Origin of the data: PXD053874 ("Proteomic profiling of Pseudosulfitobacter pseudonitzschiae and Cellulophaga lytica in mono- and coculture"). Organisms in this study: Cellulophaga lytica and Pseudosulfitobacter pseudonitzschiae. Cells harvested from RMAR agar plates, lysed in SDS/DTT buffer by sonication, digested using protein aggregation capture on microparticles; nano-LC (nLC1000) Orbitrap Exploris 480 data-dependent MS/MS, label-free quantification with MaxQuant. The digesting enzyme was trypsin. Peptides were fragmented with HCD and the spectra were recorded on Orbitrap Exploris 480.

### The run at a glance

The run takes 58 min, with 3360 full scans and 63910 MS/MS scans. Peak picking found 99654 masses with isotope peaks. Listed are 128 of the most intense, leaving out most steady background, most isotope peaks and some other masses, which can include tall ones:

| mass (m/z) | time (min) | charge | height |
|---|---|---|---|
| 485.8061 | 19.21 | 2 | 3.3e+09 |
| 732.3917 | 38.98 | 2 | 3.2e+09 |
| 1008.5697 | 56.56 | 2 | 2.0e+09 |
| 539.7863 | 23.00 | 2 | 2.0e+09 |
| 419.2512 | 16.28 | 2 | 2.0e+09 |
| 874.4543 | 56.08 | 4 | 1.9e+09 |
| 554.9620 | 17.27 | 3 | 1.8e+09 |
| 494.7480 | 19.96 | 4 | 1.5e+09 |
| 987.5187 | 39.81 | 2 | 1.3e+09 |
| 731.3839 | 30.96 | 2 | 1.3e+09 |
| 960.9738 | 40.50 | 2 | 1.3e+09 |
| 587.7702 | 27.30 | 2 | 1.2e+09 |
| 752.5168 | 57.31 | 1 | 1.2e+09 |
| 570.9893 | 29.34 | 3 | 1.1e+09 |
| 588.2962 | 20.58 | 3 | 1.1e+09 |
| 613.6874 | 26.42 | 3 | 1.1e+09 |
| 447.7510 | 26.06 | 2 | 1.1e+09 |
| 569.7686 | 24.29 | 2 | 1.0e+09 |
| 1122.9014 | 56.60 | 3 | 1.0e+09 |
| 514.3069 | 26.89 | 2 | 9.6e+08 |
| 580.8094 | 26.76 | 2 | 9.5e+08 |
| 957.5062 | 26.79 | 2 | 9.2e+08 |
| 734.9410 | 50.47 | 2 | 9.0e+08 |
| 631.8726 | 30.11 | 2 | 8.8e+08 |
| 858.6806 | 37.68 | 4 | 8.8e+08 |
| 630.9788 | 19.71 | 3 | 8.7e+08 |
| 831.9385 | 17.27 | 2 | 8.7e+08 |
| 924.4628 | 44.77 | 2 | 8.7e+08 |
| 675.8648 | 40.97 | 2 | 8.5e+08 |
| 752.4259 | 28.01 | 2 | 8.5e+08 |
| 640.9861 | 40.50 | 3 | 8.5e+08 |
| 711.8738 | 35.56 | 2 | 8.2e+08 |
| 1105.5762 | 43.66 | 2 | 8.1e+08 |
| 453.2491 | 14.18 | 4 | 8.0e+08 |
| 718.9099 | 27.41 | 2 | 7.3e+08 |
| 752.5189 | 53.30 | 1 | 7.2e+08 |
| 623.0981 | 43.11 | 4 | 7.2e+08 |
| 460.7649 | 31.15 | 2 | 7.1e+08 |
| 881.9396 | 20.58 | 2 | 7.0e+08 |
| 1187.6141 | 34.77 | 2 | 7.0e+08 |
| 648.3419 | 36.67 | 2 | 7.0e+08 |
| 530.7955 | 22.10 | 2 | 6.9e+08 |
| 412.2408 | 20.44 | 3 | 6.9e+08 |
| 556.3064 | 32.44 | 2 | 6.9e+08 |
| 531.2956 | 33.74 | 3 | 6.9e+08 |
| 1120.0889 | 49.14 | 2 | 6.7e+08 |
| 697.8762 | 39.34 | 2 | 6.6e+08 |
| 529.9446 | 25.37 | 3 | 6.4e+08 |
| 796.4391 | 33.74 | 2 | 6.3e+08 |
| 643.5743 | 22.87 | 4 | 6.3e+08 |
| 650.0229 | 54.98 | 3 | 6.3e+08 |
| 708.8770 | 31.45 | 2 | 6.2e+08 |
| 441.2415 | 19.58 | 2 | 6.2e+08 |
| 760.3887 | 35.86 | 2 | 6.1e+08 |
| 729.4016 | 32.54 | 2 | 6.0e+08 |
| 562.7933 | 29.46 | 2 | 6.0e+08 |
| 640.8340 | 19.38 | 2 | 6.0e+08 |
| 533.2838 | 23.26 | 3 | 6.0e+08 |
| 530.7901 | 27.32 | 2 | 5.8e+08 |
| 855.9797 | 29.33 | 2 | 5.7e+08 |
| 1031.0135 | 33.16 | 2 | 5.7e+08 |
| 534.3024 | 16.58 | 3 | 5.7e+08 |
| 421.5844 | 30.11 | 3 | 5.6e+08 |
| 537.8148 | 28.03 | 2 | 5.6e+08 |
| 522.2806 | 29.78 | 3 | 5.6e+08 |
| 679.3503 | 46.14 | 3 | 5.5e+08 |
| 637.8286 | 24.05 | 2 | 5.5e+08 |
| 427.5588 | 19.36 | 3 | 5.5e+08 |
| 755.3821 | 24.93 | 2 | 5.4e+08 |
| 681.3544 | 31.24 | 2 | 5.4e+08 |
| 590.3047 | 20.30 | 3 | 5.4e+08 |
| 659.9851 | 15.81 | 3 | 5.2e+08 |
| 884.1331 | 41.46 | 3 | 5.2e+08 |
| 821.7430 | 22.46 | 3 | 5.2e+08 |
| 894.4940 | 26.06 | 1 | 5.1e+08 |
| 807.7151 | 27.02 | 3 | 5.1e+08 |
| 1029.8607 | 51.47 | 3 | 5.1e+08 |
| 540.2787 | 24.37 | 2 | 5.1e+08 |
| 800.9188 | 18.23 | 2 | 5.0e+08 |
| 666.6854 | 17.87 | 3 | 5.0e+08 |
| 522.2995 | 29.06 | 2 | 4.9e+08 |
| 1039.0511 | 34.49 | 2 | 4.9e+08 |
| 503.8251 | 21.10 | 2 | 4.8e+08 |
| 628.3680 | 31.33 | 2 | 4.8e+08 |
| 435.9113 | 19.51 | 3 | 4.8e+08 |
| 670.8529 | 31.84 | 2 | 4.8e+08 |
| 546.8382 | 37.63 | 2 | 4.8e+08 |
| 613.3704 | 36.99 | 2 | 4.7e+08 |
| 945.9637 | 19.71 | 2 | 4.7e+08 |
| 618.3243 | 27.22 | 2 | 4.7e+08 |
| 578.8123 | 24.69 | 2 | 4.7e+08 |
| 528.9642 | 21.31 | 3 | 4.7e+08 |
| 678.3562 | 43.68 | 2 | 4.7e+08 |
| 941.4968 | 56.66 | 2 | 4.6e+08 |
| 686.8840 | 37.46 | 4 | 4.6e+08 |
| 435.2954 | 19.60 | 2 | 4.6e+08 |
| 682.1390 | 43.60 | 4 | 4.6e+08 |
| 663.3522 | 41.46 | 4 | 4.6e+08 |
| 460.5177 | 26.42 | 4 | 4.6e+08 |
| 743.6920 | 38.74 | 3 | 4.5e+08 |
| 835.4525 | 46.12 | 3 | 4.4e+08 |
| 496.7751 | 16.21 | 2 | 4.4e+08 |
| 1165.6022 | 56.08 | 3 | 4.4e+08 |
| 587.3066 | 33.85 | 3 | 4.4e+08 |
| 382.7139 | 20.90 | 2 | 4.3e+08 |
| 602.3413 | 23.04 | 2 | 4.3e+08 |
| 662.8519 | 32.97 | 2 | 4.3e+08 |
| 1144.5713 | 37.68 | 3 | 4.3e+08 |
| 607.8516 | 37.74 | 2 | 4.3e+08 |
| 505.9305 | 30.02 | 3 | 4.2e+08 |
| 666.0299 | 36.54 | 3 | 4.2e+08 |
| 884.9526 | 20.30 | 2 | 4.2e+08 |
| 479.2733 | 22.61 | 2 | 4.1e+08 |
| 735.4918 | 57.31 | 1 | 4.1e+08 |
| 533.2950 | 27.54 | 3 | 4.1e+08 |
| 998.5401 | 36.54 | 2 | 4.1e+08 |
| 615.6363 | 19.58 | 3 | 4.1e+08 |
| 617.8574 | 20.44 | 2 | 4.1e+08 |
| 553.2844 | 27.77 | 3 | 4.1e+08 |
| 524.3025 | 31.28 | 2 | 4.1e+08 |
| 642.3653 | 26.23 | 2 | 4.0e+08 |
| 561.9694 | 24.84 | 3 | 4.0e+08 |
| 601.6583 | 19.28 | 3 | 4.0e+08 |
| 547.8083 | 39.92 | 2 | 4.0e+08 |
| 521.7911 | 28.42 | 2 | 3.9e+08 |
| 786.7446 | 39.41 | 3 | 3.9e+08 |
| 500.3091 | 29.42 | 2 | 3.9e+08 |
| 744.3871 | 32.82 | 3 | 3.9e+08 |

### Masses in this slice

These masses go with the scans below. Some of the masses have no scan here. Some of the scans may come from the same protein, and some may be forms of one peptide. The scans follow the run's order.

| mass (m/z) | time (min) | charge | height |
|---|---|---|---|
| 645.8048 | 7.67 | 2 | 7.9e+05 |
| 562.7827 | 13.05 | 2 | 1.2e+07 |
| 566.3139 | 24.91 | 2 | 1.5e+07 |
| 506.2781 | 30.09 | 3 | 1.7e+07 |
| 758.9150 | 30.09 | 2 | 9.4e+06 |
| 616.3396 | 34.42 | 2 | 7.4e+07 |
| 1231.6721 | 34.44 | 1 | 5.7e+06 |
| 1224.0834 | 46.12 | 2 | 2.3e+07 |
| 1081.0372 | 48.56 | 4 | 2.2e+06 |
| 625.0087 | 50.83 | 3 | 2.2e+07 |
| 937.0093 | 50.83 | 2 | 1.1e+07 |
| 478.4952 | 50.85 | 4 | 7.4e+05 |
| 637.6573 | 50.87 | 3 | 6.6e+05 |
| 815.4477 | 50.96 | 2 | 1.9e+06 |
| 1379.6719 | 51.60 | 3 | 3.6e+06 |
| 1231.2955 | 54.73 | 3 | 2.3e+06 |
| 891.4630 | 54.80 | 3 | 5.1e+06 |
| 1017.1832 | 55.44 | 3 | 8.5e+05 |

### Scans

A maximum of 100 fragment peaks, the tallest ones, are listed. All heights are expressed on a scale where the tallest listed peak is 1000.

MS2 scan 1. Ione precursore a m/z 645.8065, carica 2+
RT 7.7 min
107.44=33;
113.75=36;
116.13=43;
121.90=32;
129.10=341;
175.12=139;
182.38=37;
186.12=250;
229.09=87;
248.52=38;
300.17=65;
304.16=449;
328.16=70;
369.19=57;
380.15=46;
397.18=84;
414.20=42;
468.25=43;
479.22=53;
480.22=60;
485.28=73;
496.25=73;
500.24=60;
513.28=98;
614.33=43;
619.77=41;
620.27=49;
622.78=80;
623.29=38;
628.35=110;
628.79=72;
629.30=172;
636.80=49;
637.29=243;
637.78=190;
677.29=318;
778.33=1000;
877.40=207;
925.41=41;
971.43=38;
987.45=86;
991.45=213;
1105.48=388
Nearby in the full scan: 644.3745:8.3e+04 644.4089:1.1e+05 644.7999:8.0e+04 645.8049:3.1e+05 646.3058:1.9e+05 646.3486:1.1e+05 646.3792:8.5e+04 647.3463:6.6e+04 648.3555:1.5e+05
Call: GKNNVTGSNDER 0.99
Protein: ATP-dependent zinc metalloprotease FtsH (ftsH, F0RAL5)
Labelled peaks:
778.33 y7
304.16 y2
1105.48 y10
677.29 y6
186.12 b2
637.29 prec-NH3++
991.45 y9
877.40 y8
175.12 y1
513.28 b5
229.09 internal NN
987.45 b10
397.18 b4-NH3
496.25 b5-NH3
485.28 a5
328.16 internal NNV
300.17 b3
636.80 prec-H2O++
614.33 b6

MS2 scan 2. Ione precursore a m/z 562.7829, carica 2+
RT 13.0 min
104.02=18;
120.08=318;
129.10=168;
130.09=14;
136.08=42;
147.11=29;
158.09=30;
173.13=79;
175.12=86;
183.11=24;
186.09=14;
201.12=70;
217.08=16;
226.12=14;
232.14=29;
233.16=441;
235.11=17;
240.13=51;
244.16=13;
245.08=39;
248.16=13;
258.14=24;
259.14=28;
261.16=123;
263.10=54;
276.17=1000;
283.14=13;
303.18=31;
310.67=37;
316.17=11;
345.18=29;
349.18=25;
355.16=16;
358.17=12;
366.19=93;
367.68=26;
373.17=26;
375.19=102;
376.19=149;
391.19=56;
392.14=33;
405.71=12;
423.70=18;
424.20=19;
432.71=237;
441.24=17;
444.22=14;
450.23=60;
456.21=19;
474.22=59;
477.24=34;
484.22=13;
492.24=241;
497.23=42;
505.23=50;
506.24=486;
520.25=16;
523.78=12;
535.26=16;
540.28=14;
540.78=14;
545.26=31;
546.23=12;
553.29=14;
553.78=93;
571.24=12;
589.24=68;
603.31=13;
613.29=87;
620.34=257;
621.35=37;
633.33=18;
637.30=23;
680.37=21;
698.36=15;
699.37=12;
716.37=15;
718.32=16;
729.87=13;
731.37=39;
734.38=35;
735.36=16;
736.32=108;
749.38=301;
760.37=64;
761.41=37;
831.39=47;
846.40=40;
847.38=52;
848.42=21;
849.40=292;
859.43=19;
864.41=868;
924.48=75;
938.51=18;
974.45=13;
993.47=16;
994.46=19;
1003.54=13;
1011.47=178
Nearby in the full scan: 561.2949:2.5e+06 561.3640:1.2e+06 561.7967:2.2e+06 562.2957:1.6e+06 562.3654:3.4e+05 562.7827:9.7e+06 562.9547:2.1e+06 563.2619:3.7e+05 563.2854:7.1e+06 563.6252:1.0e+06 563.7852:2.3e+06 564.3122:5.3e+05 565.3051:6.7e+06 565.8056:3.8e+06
Call: LFDEKTDTR 0.99
Protein: ATP-dependent zinc metalloprotease FtsH (ftsH, F0RAL5)
Labelled peaks:
276.17 y2
864.41 y7
506.24 y8++
233.16 a2
120.08 imm F
749.38 y6
849.40 b7
620.34 y5
492.24 y4
432.71 y7++
1011.47 y8
376.19 b3
261.16 b2
375.19 y6++
553.78 prec-H2O++
366.19 y6-H2O++
175.12 y1
474.22 internal DEKT
391.19 y3
263.10 internal FD
847.38 y7-NH3
240.13 internal EK-H2O
505.23 b4
831.39 b7-H2O
497.23 y8-H2O++
846.40 y7-H2O
245.08 internal DE
731.37 y6-H2O
310.67 y5++
734.38 b6
477.24 a4
158.09 y1-NH3
345.18 internal KTD
259.14 y2-NH3
373.17 internal DEK
258.14 internal EK
633.33 b5
423.70 y7-H2O++
235.11 internal FD-CO
993.47 y8-H2O
217.08 internal TD
355.16 internal DEK-H2O
716.37 b6-H2O
603.31 y5-NH3
Likely interfering peptide: EVNKNKDVFYTSSR [z=3] - y3 349.18, y4 450.23, y5 613.29, y6 760.37, y7 859.43

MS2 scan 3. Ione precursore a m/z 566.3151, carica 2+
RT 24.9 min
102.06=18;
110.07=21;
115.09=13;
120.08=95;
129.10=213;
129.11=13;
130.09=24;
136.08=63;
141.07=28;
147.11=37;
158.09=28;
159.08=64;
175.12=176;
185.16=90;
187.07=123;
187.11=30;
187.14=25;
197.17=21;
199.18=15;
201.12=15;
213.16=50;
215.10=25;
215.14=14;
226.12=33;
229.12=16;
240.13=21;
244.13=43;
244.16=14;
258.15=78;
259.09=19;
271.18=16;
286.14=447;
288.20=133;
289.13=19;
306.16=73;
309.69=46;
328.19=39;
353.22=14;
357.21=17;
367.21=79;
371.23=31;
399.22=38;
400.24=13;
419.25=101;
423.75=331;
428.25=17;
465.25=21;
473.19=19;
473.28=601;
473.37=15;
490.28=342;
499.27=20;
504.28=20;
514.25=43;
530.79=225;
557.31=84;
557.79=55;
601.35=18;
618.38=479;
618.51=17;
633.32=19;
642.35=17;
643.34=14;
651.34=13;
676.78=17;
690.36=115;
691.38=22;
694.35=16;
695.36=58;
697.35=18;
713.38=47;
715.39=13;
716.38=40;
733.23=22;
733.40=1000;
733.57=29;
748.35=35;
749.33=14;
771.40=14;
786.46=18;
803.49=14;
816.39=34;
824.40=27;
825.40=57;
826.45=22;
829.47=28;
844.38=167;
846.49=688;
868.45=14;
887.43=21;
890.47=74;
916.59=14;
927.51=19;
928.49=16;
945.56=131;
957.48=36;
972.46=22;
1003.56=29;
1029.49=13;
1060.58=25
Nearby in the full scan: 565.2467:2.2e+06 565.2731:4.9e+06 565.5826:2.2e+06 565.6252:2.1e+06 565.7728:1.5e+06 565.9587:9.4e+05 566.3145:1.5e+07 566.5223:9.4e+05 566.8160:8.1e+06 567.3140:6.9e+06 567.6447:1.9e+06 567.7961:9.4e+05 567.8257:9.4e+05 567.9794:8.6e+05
Call: ADVLDKALMR 0.99
Protein: ATP-dependent zinc metalloprotease FtsH (ftsH, F0RAL5)
Labelled peaks:
733.40 y6
846.49 y7
473.28 y8++
618.38 y5
286.14 b3
490.28 y4
423.75 y7++
530.79 y9++
175.12 y1
945.56 y8
187.07 b2
419.25 y3
185.16 internal VL-CO
557.31 prec-H2O++
367.21 y6++
258.15 a3
306.16 y2
159.08 a2
213.16 internal VL
713.38 b7
309.69 y5++
244.13 internal DK
514.25 b5
716.38 y6-NH3
328.19 internal DVL
399.22 b4
371.23 a4
187.11 internal DV-CO
158.09 y1-NH3
215.10 internal DV
1060.58 y9
289.13 y2-NH3
601.35 y5-NH3
428.25 internal LDKA
357.21 internal LDK
229.12 internal LD
201.12 internal LD-CO
715.39 y6-H2O
129.11 imm R

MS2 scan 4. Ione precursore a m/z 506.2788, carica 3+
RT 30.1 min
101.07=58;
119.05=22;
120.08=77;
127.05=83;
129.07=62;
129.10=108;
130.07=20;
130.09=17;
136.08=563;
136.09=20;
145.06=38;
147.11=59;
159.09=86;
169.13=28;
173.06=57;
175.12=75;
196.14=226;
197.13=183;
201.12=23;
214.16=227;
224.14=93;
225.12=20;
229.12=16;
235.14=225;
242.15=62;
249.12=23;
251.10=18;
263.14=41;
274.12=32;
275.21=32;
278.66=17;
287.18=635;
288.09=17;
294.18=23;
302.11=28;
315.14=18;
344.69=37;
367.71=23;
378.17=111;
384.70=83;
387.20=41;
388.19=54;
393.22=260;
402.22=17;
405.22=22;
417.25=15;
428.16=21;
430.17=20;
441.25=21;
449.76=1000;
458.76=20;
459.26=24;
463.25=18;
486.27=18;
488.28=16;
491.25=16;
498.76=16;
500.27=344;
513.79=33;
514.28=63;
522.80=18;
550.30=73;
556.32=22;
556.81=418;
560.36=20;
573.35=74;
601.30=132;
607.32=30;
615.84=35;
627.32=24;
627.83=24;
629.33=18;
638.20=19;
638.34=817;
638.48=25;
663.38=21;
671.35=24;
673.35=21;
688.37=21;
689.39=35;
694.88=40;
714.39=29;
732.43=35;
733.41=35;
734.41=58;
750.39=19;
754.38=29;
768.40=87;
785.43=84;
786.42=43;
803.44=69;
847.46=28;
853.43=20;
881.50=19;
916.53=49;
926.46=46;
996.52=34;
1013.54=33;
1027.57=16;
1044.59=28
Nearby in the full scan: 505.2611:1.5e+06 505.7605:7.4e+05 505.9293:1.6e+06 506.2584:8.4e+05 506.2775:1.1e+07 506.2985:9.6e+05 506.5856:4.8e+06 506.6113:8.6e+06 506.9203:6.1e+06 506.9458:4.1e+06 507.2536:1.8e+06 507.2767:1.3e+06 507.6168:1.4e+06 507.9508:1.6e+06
Call: QIYVDLPDIRER 0.99
Protein: ATP-dependent zinc metalloprotease FtsH (ftsH, F0RAL5)
Labelled peaks:
449.76 y7++
638.34 y10++
287.18 y4++
136.08 imm Y
556.81 y9++
500.27 prec-H2O+++
393.22 y6++
214.16 a2
235.14 internal YV-CO
601.30 b5-H2O
378.17 internal YVD
224.14 b2-H2O
768.40 y6-NH3
785.43 y6
384.70 y6-NH3++
175.12 y1
573.35 y4
242.15 b2
101.07 a1
388.19 b3-NH3
926.46 b8-H2O
263.14 internal YV
387.20 b3-H2O
694.88 y11++
344.69 y5++
996.52 y8-NH3
1013.54 y8
714.39 b6-H2O
671.35 y5-NH3
201.12 internal DL-CO
556.32 y4-NH3
405.22 b3
441.25 y7-NH3++
688.37 y5
225.12 b2-NH3
881.50 y7-NH3
486.27 b4-H2O
629.33 y10-H2O++
278.66 y4-NH3++
491.25 internal IYVD
229.12 internal DL
498.76 y8-NH3++
Likely interfering peptide: GDDWQINEWVKK [z=3] - y1 147.11, b2 173.06, y2 275.21, b3 288.09, y4 560.36, y5 689.39, y6 803.44, y7 916.53, y8 1044.59

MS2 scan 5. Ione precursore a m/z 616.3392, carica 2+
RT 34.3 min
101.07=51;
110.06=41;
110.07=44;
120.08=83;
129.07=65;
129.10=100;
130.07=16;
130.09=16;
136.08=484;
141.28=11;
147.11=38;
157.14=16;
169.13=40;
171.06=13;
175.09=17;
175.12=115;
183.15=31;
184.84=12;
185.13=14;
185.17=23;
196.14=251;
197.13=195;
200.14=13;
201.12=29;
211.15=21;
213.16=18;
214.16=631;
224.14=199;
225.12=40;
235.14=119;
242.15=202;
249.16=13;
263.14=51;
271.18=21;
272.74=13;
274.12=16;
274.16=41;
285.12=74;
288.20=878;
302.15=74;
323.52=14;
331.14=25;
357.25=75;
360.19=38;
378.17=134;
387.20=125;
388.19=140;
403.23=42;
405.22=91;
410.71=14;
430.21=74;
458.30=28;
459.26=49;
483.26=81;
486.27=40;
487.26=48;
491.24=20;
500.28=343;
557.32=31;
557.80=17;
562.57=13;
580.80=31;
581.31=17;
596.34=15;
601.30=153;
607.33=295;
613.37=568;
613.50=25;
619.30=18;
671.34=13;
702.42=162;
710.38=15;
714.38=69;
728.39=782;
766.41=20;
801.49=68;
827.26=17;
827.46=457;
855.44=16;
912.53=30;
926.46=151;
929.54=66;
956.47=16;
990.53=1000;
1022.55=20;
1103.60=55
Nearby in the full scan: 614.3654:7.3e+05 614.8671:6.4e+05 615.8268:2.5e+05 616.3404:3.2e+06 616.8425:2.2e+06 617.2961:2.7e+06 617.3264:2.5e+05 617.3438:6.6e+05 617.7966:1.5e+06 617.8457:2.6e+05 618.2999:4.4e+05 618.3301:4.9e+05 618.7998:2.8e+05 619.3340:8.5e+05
Compared with scan 4, this peptide measures about 285.15 Da lighter. Recurring here: that scan's b2, b3 and y1. Shifted by that mass: scan 4's y4 to 288.20 (y2 here), y5 to 403.23 (y3 here), y6 to 500.28 (y4 here), y8 to 728.39 (y6 here).
Call: QIYVDLPDIR 0.99
Protein: ATP-dependent zinc metalloprotease FtsH (ftsH, F0RAL5)
Labelled peaks:
990.53 y8
288.20 y2
728.39 y6
214.16 a2
613.37 y5
136.08 imm Y
827.46 y7
500.28 y4
607.33 prec-H2O++
242.15 b2
224.14 b2-H2O
601.30 b5-H2O
926.46 b8-H2O
388.19 b3-NH3
378.17 internal YVD
387.20 b3-H2O
235.14 internal YV-CO
175.12 y1
405.22 b3
483.26 y4-NH3
714.38 b6-H2O
1103.60 y9
263.14 internal YV
101.07 a1
487.26 b4-NH3
403.23 y3
486.27 b4-H2O
225.12 b2-NH3
271.18 y2-NH3
710.38 y6-H2O
596.34 y5-NH3

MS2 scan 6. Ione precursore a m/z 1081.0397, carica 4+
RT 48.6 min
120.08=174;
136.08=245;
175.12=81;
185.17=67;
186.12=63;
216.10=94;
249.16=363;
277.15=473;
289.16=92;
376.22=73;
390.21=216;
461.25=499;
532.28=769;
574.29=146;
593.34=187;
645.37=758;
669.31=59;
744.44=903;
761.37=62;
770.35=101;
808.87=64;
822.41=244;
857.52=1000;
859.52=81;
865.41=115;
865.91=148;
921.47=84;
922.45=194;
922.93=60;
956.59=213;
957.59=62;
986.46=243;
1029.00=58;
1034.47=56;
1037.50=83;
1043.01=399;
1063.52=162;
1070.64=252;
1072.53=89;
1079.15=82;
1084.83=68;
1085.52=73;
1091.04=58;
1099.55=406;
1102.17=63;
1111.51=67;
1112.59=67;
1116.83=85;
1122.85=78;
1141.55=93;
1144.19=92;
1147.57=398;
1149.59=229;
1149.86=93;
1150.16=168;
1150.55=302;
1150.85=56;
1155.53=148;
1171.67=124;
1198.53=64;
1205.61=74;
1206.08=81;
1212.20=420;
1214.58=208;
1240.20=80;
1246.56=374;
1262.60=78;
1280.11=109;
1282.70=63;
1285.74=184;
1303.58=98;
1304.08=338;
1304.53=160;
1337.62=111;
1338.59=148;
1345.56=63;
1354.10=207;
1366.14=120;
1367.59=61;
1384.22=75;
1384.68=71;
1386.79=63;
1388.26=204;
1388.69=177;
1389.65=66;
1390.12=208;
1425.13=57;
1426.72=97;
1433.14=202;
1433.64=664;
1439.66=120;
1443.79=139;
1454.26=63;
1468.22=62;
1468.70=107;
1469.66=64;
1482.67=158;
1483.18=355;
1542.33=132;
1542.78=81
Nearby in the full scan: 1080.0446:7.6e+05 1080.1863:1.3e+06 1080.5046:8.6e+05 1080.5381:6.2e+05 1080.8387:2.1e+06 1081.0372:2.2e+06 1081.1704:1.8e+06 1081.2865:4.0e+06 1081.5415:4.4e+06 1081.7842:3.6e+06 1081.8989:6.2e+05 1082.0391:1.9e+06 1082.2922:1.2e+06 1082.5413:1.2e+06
Call: GKNNVTGSNDERENTLNQLLTEMDGFGTNTNVIVLAATNR 0.99
Protein: ATP-dependent zinc metalloprotease FtsH (ftsH, F0RAL5)
Labelled peaks:
857.52 y8
744.44 y7
532.28 y5
645.37 y6
461.25 y4
1099.55 b20++
1043.01 b19++
1070.64 y10
986.46 b18++
390.21 y3
956.59 y9
1214.58 b22++
1285.74 y12
120.08 imm F
1155.53 b32+++
865.91 b16++ 13C
1443.79 y14
1171.67 y11
1366.14 b25++
1439.66 b26++
865.41 b16++
1337.62 b24++
1280.11 b23++
216.10 internal NT
1141.55 b21-NH3++
289.16 y2
1206.08 b22-NH3++
175.12 y1
808.87 b15++
1386.79 y13
186.12 b2
1091.04 b20-NH3++

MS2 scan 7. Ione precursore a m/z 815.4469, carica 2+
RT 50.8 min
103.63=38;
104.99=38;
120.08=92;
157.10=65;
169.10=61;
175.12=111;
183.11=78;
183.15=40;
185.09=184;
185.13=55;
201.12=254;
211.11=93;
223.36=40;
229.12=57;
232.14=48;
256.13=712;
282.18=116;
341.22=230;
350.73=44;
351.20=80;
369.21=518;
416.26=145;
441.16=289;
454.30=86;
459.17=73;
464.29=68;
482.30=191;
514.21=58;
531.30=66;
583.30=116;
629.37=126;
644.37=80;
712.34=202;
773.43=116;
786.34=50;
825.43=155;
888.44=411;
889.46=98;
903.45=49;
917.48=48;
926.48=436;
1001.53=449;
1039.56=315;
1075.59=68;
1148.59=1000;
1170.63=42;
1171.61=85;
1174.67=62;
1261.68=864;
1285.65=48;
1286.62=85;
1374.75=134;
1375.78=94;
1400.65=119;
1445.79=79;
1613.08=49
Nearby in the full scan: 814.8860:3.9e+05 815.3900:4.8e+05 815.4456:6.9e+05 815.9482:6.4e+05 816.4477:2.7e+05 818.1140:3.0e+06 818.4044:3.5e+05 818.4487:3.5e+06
Call: SPAIIFIDEIDAIGR 0.99
Protein: ATP-dependent zinc metalloprotease FtsH (ftsH, F0RAL5)
Labelled peaks:
1148.59 y10
1261.68 y11
256.13 b3
369.21 b4
1001.53 y9
888.44 y8
341.22 a4
482.30 b5
185.09 b2
416.26 y4
1374.75 y12
629.37 b6
773.43 y7
282.18 internal PAI
175.12 y1
120.08 imm F
454.30 a5
644.37 y6
351.20 b4-H2O
1445.79 y13
464.29 b5-H2O
531.30 y5
157.10 a2
169.10 internal PA
185.13 internal AI
232.14 y2
Likely interfering peptide: EVDDMLTLENFFR [z=2] - b2 229.12, b4 459.17, y4 583.30, y6 825.43, y7 926.48, y8 1039.56, y11 1400.65

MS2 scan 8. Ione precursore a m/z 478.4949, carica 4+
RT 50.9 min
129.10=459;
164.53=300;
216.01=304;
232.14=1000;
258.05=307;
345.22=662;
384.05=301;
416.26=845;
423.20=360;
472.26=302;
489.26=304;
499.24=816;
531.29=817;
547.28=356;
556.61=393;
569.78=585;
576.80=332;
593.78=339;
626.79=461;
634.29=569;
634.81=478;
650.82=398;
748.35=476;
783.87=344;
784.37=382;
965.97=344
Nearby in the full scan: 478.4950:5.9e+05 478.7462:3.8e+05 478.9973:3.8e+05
Relative to scan 7, this peptide measures about 281.07 Da heavier. The peaks in common include that scan's y2, y4 and y5.
Call: DKSPAIIFIDEIDAIGR and a calcium ion in place of two protons (+37.947 Da), position not fixed by the fragments 0.90
Protein: ATP-dependent zinc metalloprotease FtsH (ftsH, F0RAL5)
Labelled peaks:
232.14 y2
416.26 y4
531.29 y5
499.24 b5
345.22 y3
569.78 b10++
634.29 b11++
748.35 b13++
784.37 b14++ 13C
783.87 b14++
593.78 y10++

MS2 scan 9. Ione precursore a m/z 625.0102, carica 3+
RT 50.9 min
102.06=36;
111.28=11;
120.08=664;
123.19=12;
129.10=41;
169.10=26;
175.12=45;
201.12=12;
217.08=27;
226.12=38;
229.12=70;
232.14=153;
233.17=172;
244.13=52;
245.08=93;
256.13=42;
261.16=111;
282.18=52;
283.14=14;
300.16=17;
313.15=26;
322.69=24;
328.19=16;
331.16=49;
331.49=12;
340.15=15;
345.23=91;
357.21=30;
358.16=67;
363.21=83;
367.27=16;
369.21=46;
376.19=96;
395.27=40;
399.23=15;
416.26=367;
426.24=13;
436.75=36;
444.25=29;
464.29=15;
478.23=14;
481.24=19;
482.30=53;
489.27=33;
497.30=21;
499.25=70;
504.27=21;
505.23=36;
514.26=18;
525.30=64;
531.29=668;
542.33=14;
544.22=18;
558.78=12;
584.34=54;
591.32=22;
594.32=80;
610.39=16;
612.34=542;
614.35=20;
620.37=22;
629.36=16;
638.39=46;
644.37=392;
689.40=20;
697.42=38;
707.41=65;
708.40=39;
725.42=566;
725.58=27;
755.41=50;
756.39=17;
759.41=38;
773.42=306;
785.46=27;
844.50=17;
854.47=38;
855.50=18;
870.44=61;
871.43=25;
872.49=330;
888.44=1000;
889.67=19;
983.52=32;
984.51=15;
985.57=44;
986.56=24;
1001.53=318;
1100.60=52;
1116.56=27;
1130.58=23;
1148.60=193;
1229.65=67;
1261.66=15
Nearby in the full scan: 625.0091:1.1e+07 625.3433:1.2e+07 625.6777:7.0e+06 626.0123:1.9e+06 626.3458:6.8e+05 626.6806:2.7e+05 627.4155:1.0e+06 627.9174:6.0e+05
Relative to scan 8, this peptide measures about 37.94 Da lighter. Recurring here: that scan's b5, y2, y3, y4 and y5.
Call: DKSPAIIFIDEIDAIGR 0.99
Protein: ATP-dependent zinc metalloprotease FtsH (ftsH, F0RAL5)
Labelled peaks:
888.44 y8
531.29 y5
120.08 imm F
725.42 b7
612.34 b6
644.37 y6
416.26 y4
872.49 b8
1001.53 y9
773.42 y7
1148.60 y10
233.17 internal IF-CO
232.14 y2
261.16 internal IF
376.19 internal FID
245.08 internal DE
345.23 y3
363.21 b7++
594.32 b6-H2O
499.25 b5
229.12 internal ID
358.16 internal IDE
1229.65 b11
707.41 b7-H2O
584.34 a6
244.13 b2
282.18 internal PAI
1100.60 b10
755.41 y7-H2O
331.16 b3
369.21 internal SPAI
175.12 y1
985.57 b9
256.13 internal SPA
395.27 internal PAII
226.12 b2-H2O
697.42 a7
854.47 b8-H2O
505.23 internal FIDE
436.75 b8++
102.06 imm E
489.27 internal IFID
983.52 y9-H2O
217.08 internal DE-CO
313.15 b3-H2O
169.10 internal PA
322.69 y6++
1130.58 y10-H2O
481.24 b5-H2O
514.26 y5-NH3
756.39 y7-NH3
300.16 internal IDA
984.51 y9-NH3
340.15 internal IDE-H2O
542.33 internal PAIIF
201.12 internal ID-CO

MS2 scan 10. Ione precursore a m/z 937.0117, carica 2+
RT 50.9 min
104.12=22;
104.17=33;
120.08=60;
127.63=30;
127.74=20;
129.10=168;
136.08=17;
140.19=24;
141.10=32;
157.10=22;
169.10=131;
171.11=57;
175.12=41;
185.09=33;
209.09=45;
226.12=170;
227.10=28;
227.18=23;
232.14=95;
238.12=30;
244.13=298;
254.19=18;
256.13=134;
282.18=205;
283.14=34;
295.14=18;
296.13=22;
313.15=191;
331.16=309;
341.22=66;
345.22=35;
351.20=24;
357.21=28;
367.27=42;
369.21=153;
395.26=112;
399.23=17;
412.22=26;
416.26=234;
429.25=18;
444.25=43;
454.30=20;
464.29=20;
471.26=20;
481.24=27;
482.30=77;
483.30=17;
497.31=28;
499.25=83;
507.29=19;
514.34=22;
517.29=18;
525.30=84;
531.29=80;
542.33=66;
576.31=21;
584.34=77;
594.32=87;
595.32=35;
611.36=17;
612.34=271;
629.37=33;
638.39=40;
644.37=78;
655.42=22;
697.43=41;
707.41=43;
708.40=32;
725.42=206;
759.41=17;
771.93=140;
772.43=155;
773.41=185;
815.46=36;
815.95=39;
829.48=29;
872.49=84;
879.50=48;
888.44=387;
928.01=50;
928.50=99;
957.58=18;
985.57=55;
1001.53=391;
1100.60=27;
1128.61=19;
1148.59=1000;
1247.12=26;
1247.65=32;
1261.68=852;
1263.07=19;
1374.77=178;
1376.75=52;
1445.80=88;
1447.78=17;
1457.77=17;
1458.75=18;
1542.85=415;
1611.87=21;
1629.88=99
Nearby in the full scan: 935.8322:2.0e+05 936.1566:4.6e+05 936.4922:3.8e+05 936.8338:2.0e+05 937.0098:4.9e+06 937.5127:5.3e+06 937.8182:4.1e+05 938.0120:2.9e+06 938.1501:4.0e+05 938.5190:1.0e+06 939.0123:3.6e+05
Same neutral mass as scan 9, in a different charge state and at about the same time. The peaks in common include that scan's y3, y4, y5, y6, y7, y8, y9 and y10.
Call: DKSPAIIFIDEIDAIGR 0.99
Protein: ATP-dependent zinc metalloprotease FtsH (ftsH, F0RAL5)
Labelled peaks:
1148.59 y10
1261.68 y11
1542.85 y14
1001.53 y9
888.44 y8
331.16 b3
244.13 b2
612.34 b6
416.26 y4
725.42 b7
282.18 internal PAI
313.15 b3-H2O
773.41 y7
1374.77 y12
226.12 b2-H2O
772.43 y14++ 13C
369.21 internal SPAI
771.93 y14++
256.13 internal SPA
169.10 internal PA
395.26 internal PAII
1629.88 y15
928.50 prec-H2O++ 13C
232.14 y2
1445.80 y13
594.32 b6-H2O
872.49 b8
499.25 b5
531.29 y5
644.37 y6
584.34 a6
542.33 internal PAIIF
120.08 imm F
171.11 internal IG
985.57 b9
928.01 prec-H2O++
879.50 y16++
707.41 b7-H2O
175.12 y1
697.43 a7
345.22 y3
185.09 internal SP
141.10 internal PA-CO
238.12 internal SPA-H2O
227.10 b2-NH3
481.24 b5-H2O
1100.60 b10
227.18 internal II
655.42 internal PAIIFI
157.10 internal SP-CO
1611.87 y15-H2O
471.26 a5
957.58 a9

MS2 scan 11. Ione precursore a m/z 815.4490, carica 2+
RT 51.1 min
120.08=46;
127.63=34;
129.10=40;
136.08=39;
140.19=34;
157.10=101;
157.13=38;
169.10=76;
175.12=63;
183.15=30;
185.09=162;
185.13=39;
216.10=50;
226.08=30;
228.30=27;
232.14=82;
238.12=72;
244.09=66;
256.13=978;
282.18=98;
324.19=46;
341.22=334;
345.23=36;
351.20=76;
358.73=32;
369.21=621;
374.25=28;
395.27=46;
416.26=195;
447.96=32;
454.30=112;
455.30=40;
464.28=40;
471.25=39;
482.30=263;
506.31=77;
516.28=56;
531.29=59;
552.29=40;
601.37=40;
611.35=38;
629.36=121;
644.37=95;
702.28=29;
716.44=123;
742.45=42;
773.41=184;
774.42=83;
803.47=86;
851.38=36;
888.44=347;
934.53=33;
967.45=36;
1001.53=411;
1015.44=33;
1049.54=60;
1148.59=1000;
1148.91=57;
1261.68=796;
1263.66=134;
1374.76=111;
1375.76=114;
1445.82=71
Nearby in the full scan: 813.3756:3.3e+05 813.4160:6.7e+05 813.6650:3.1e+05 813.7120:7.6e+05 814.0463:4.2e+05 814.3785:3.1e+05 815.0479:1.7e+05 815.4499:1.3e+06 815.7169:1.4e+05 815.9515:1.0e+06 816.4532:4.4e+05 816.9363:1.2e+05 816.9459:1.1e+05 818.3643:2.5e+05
The same precursor as scan 7 and at about the same time. The peaks in common include scan 7's y5, y6, y7, y8, y9, y10, y11 and y12.
Call: SPAIIFIDEIDAIGR 0.99
Protein: ATP-dependent zinc metalloprotease FtsH (ftsH, F0RAL5)
Labelled peaks:
1148.59 y10
256.13 b3
1261.68 y11
369.21 b4
1001.53 y9
888.44 y8
341.22 a4
482.30 b5
416.26 y4
773.41 y7
185.09 b2
629.36 b6
1375.76 y12 13C
454.30 a5
1374.76 y12
157.10 a2
282.18 internal PAI
644.37 y6
232.14 y2
351.20 b4-H2O
169.10 internal PA
238.12 b3-H2O
175.12 y1
531.29 y5
395.27 internal PAII
120.08 imm F
742.45 b7
601.37 a6
464.28 b5-H2O
185.13 internal AI
611.35 b6-H2O
157.13 internal AI-CO
345.23 y3

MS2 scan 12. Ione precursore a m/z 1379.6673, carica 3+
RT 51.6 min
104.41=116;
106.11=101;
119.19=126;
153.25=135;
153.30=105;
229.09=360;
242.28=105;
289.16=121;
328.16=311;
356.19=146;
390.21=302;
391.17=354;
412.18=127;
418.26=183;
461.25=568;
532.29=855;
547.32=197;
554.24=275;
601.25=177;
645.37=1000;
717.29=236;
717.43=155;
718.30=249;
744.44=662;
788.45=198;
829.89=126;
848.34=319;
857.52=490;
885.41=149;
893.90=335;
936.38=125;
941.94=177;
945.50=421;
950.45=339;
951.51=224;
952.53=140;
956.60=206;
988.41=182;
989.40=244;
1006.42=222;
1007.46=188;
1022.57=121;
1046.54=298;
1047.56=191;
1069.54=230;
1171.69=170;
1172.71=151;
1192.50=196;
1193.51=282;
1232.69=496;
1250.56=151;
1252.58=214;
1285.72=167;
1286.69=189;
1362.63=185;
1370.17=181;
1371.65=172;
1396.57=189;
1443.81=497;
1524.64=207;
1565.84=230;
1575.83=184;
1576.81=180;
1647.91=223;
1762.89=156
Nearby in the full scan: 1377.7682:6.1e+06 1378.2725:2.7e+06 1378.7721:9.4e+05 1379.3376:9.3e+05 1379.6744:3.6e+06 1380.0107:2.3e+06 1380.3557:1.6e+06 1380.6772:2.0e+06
Call: NNVTGSNDERENTLNQLLTEMDGFGTNTNVIVLAATNR via the M+1 peak 0.75
Protein: ATP-dependent zinc metalloprotease FtsH (ftsH, F0RAL5), if the peptide is right
Labelled peaks:
645.37 y6
532.29 y5
744.44 y7
461.25 y4
1443.81 y14
857.52 y8
229.09 b2
950.45 b17++
893.90 b16++
328.16 b3
390.21 y3
1647.91 y16
956.60 y9
941.94 b17-NH3++
1171.69 y11
1285.72 y12
1762.89 y17
356.19 internal LNQ
412.18 b4-NH3
829.89 b15++
289.16 y2

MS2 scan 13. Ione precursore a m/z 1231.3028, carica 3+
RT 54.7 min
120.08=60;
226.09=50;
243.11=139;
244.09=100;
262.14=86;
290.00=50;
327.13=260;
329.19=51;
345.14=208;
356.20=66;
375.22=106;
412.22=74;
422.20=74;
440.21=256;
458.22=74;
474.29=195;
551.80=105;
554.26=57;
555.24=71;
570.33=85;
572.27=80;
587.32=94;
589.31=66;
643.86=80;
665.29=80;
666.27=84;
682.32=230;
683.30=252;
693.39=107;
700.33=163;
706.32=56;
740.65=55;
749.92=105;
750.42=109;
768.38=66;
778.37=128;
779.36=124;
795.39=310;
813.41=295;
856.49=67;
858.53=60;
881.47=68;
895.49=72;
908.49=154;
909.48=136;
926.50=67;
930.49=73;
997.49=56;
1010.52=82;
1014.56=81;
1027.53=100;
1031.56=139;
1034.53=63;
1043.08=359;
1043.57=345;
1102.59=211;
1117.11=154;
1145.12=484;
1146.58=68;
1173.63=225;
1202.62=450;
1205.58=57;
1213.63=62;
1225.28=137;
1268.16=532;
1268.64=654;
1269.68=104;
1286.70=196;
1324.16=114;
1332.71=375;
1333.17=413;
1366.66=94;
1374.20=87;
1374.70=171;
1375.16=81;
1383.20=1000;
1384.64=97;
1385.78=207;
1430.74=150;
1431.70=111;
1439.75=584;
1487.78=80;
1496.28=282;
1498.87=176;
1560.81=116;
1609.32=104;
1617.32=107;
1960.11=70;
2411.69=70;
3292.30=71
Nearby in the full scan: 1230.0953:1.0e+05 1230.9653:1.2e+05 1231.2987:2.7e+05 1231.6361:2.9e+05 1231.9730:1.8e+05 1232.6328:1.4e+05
Call: ENTLNQLLTEMDGFGTNTNVIVLAATNRADVLDK via the M+1 peak 0.99
Protein: ATP-dependent zinc metalloprotease FtsH (ftsH, F0RAL5)
Labelled peaks:
1383.20 y26++
1439.75 y27++
1268.16 y24++
1145.12 y22++
1202.62 y23++
1043.08 y20++
795.39 b7-H2O
813.41 b7
1496.28 y28++
327.13 b3-H2O
440.21 b4-H2O
683.30 b6-NH3
682.32 b6-H2O
1173.63 y11
1102.59 y10
345.14 b3
1385.78 y13
1286.70 y12
474.29 y4
1498.87 y14
1374.70 y26-NH3++
700.33 b6
908.49 b8-H2O
1430.74 y27-H2O++
243.11 internal NQ
1031.56 y9
1225.28 prec-NH3+++
909.48 b8-NH3
1324.16 y25-NH3++
693.39 y13++
1617.32 y30++
375.22 y3
749.92 y14++
551.80 y10++
1609.32 b30++
1269.68 y12-NH3
1027.53 b9
244.09 b2
1384.64 b12-H2O
587.32 y11++
1374.20 y26-H2O++
262.14 y2
1010.52 b9-NH3
1014.56 y19++
643.86 y12++
572.27 b5
1487.78 y28-NH3++
458.22 b4
930.49 y8
555.24 b5-NH3
856.49 y16++
926.50 b8
589.31 y5
356.20 internal LNQ
120.08 imm F
554.26 b5-H2O

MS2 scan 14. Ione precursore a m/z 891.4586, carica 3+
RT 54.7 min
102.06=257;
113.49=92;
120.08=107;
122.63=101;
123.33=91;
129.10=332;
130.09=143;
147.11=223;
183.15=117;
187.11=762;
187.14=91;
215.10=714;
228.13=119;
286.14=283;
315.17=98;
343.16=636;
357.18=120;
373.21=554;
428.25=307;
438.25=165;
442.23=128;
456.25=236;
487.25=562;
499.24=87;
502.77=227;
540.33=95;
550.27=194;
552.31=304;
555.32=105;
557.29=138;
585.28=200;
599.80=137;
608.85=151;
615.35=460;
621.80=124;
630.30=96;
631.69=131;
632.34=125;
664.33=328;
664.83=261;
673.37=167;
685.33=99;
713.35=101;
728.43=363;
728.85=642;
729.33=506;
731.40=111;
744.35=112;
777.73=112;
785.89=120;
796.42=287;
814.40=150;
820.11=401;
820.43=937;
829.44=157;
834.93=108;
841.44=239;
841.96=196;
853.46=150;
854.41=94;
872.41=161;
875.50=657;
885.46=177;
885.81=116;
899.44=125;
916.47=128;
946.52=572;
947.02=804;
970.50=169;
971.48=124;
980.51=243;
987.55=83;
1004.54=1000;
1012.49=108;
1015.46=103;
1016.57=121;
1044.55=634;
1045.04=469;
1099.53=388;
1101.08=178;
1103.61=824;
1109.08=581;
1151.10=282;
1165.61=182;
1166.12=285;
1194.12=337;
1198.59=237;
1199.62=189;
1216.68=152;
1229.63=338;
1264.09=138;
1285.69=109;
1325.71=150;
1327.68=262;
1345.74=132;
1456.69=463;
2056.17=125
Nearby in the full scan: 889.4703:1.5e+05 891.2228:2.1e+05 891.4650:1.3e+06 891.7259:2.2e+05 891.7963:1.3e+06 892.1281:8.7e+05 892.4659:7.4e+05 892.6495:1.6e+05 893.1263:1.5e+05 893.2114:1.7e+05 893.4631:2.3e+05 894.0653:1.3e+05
Call: DVAGLEGAKEEVEEIVEFLKNPEK 0.99
Protein: ATP-dependent zinc metalloprotease FtsH (ftsH, F0RAL5)
Labelled peaks:
1004.54 y8
1103.61 y9
187.11 y3++
215.10 b2
875.50 y7
728.85 b14++
343.16 b4
1044.55 y18++
1109.08 y19++
487.25 y4
373.21 y3
1456.69 b14
615.35 y5
1099.53 b11
728.43 y6
1229.63 y22++
1194.12 y21++
129.10 y1-H2O
664.33 b13++
428.25 a5
552.31 y9++
796.42 y21+++
286.14 b3
102.06 imm E
980.51 y16++
841.44 b9
1198.59 b12
456.25 b5
502.77 y8++
147.11 y1
585.28 b6
550.27 b11++
1165.61 y20++
885.46 prec-H2O+++
970.50 b10
673.37 y11++
438.25 y7++
1216.68 y10
608.85 y10++
130.09 y1-NH3
557.29 a6
599.80 b12++
1345.74 y11
916.47 y15++
899.44 b17++
357.18 internal GLEG
228.13 internal VAG
834.93 b16++
120.08 imm F
713.35 b8
315.17 a4

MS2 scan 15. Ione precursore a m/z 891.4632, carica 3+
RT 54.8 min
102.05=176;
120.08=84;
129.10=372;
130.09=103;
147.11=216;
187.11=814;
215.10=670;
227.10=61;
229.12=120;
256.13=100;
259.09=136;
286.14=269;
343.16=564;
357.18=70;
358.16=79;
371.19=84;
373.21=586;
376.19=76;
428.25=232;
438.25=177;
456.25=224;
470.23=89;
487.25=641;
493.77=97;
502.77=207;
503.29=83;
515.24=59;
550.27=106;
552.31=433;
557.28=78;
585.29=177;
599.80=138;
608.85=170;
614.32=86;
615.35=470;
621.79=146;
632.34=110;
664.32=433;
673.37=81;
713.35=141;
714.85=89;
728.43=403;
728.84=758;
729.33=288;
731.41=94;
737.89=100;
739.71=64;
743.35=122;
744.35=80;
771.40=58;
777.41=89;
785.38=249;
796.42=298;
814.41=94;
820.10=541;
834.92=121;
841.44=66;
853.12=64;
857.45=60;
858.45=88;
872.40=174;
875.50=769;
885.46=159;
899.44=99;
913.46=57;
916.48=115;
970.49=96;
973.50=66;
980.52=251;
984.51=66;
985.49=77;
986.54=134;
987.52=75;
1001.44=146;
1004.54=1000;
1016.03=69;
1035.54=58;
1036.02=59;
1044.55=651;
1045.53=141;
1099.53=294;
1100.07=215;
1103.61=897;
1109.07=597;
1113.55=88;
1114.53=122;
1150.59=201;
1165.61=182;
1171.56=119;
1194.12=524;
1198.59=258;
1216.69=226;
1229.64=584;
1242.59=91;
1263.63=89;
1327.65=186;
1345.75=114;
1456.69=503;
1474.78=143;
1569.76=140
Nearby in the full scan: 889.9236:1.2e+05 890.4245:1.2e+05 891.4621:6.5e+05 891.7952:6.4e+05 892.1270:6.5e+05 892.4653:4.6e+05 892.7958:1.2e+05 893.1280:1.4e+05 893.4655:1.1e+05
Same precursor as scan 14 and at about the same time. Shared peaks include that scan's y15++, y16++, y18++, y19++, y20++, y21++, y21+++ and y22++.
Call: DVAGLEGAKEEVEEIVEFLKNPEK 0.99
Protein: ATP-dependent zinc metalloprotease FtsH (ftsH, F0RAL5)
Labelled peaks:
1004.54 y8
1103.61 y9
187.11 y3++
875.50 y7
728.84 b14++
215.10 b2
1044.55 y18++
487.25 y4
1109.07 y19++
373.21 y3
1229.64 y22++
343.16 b4
820.10 y22+++
1194.12 y21++
1456.69 b14
615.35 y5
552.31 y9++
664.32 b13++
728.43 y6
129.10 y1-H2O
796.42 y21+++
1099.53 b11
286.14 b3
1198.59 b12
980.52 y16++
785.38 b15++
428.25 a5
1216.69 y10
456.25 b5
147.11 y1
1100.07 y19-H2O++
502.77 y8++
1150.59 b21++
1327.65 b13
1165.61 y20++
438.25 y7++
585.29 b6
102.05 imm E
608.85 y10++
885.46 prec-H2O+++
1474.78 y12
713.35 b8
1569.76 b15
599.80 b12++
259.09 internal EE
986.54 y8-H2O
834.92 b16++
229.12 internal EV
916.48 y15++
1345.75 y11
550.27 b11++
130.09 y1-NH3
737.89 y12++
899.44 b17++
493.77 y8-H2O++
970.49 b10
470.23 y4-NH3
1263.63 b23++
371.19 internal AGLE
120.08 imm F
673.37 y11++
358.16 internal EEV
376.19 internal VEF
987.52 y8-NH3
357.18 internal GLEG
1016.03 y17++
841.44 b9
853.12 y23+++
227.10 internal PE
1036.02 y18-NH3++
1035.54 y18-H2O++

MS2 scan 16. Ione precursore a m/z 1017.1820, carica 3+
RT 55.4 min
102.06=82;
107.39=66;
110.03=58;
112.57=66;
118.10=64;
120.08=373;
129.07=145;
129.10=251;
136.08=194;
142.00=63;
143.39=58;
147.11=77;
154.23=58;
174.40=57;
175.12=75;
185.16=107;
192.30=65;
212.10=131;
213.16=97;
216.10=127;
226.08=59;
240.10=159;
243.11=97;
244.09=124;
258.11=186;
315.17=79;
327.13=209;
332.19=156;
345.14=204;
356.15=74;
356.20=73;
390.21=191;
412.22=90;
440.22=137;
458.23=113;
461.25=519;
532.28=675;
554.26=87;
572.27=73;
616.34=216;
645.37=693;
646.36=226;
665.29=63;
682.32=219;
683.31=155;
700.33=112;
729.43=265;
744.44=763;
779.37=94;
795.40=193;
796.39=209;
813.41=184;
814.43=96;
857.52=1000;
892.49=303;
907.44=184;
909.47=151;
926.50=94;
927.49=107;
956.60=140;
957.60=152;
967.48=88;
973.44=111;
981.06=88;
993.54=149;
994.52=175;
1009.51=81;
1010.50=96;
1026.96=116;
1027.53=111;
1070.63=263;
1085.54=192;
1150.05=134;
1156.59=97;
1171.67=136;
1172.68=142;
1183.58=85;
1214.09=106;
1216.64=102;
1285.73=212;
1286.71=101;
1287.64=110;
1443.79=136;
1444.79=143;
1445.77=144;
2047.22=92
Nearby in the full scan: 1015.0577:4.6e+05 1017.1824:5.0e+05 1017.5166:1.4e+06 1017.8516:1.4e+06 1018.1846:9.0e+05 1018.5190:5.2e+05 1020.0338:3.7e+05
Relative to scan 6, this peptide measures about 1271.61 Da lighter. Recurring here: that scan's y6, y7, y8, y9, y10, y11, y12 and y14.
Call: ENTLNQLLTEMDGFGTNTNVIVLAATNR 0.99
Protein: ATP-dependent zinc metalloprotease FtsH (ftsH, F0RAL5)
Labelled peaks:
857.52 y8
744.44 y7
645.37 y6
532.28 y5
461.25 y4
120.08 imm F
1070.63 y10
682.32 b6-H2O
1285.73 y12
327.13 b3-H2O
796.39 b7-NH3
345.14 b3
795.40 b7-H2O
390.21 y3
813.41 b7
683.31 b6-NH3
957.60 y9 13C
909.47 b8-NH3
1444.79 y14 13C
1172.68 y11 13C
956.60 y9
440.22 b4-H2O
1443.79 y14
1171.67 y11
216.10 a2
244.09 b2
458.23 b4
700.33 b6
1027.53 b9
1287.64 b11
185.16 internal VI-CO
243.11 internal NQ
1156.59 b10
213.16 internal VI
926.50 b8
554.26 b5-H2O
102.06 a1
315.17 internal TNV
175.12 y1
572.27 b5
356.20 internal LNQ
226.08 b2-H2O

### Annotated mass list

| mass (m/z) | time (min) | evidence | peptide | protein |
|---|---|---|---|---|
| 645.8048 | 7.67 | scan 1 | GKNNVTGSNDER | ftsH |
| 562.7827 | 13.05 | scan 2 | LFDEKTDTR | ftsH |
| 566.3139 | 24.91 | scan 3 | ADVLDKALMR | ftsH |
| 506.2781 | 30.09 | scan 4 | QIYVDLPDIRER | ftsH |
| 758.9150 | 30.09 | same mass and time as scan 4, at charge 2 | QIYVDLPDIRER | ftsH |
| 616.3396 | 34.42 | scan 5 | QIYVDLPDIR | ftsH |
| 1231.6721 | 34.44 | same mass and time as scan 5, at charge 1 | QIYVDLPDIR | ftsH |
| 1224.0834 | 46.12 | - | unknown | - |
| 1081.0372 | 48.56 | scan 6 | GKNNVTGSNDERENTLNQLLTEMDGFGTNTNVIVLAATNR | ftsH |
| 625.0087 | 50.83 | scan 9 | DKSPAIIFIDEIDAIGR | ftsH |
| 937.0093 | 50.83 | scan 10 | DKSPAIIFIDEIDAIGR | ftsH |
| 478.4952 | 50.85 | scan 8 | DKSPAIIFIDEIDAIGR with a calcium ion in place of two protons (+37.947 Da); the site is not settled | ftsH |
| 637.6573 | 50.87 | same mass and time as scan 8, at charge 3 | DKSPAIIFIDEIDAIGR + a calcium ion in place of two protons (+37.947 Da) (site open) | ftsH |
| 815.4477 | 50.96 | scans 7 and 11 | SPAIIFIDEIDAIGR | ftsH |
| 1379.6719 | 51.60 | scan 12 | NNVTGSNDERENTLNQLLTEMDGFGTNTNVIVLAATNR via the M+1 peak (uncertain) | ftsH, if the peptide is right |
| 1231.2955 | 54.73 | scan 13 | ENTLNQLLTEMDGFGTNTNVIVLAATNRADVLDK via the M+1 peak | ftsH |
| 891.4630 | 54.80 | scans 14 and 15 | DVAGLEGAKEEVEEIVEFLKNPEK | ftsH |
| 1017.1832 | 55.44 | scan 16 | ENTLNQLLTEMDGFGTNTNVIVLAATNR | ftsH |

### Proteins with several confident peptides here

- Scans 1, 2, 3, 4, 5, 6, 7, 8, 9, 10, 11, 13, 14, 15 and 16: 11 peptides of ATP-dependent zinc metalloprotease FtsH (ftsH, F0RAL5). These scans cover residues 184-192, 197-220, 286-302, 305-354 and 361-372 of its 660 residues. Scan 12 may belong here too.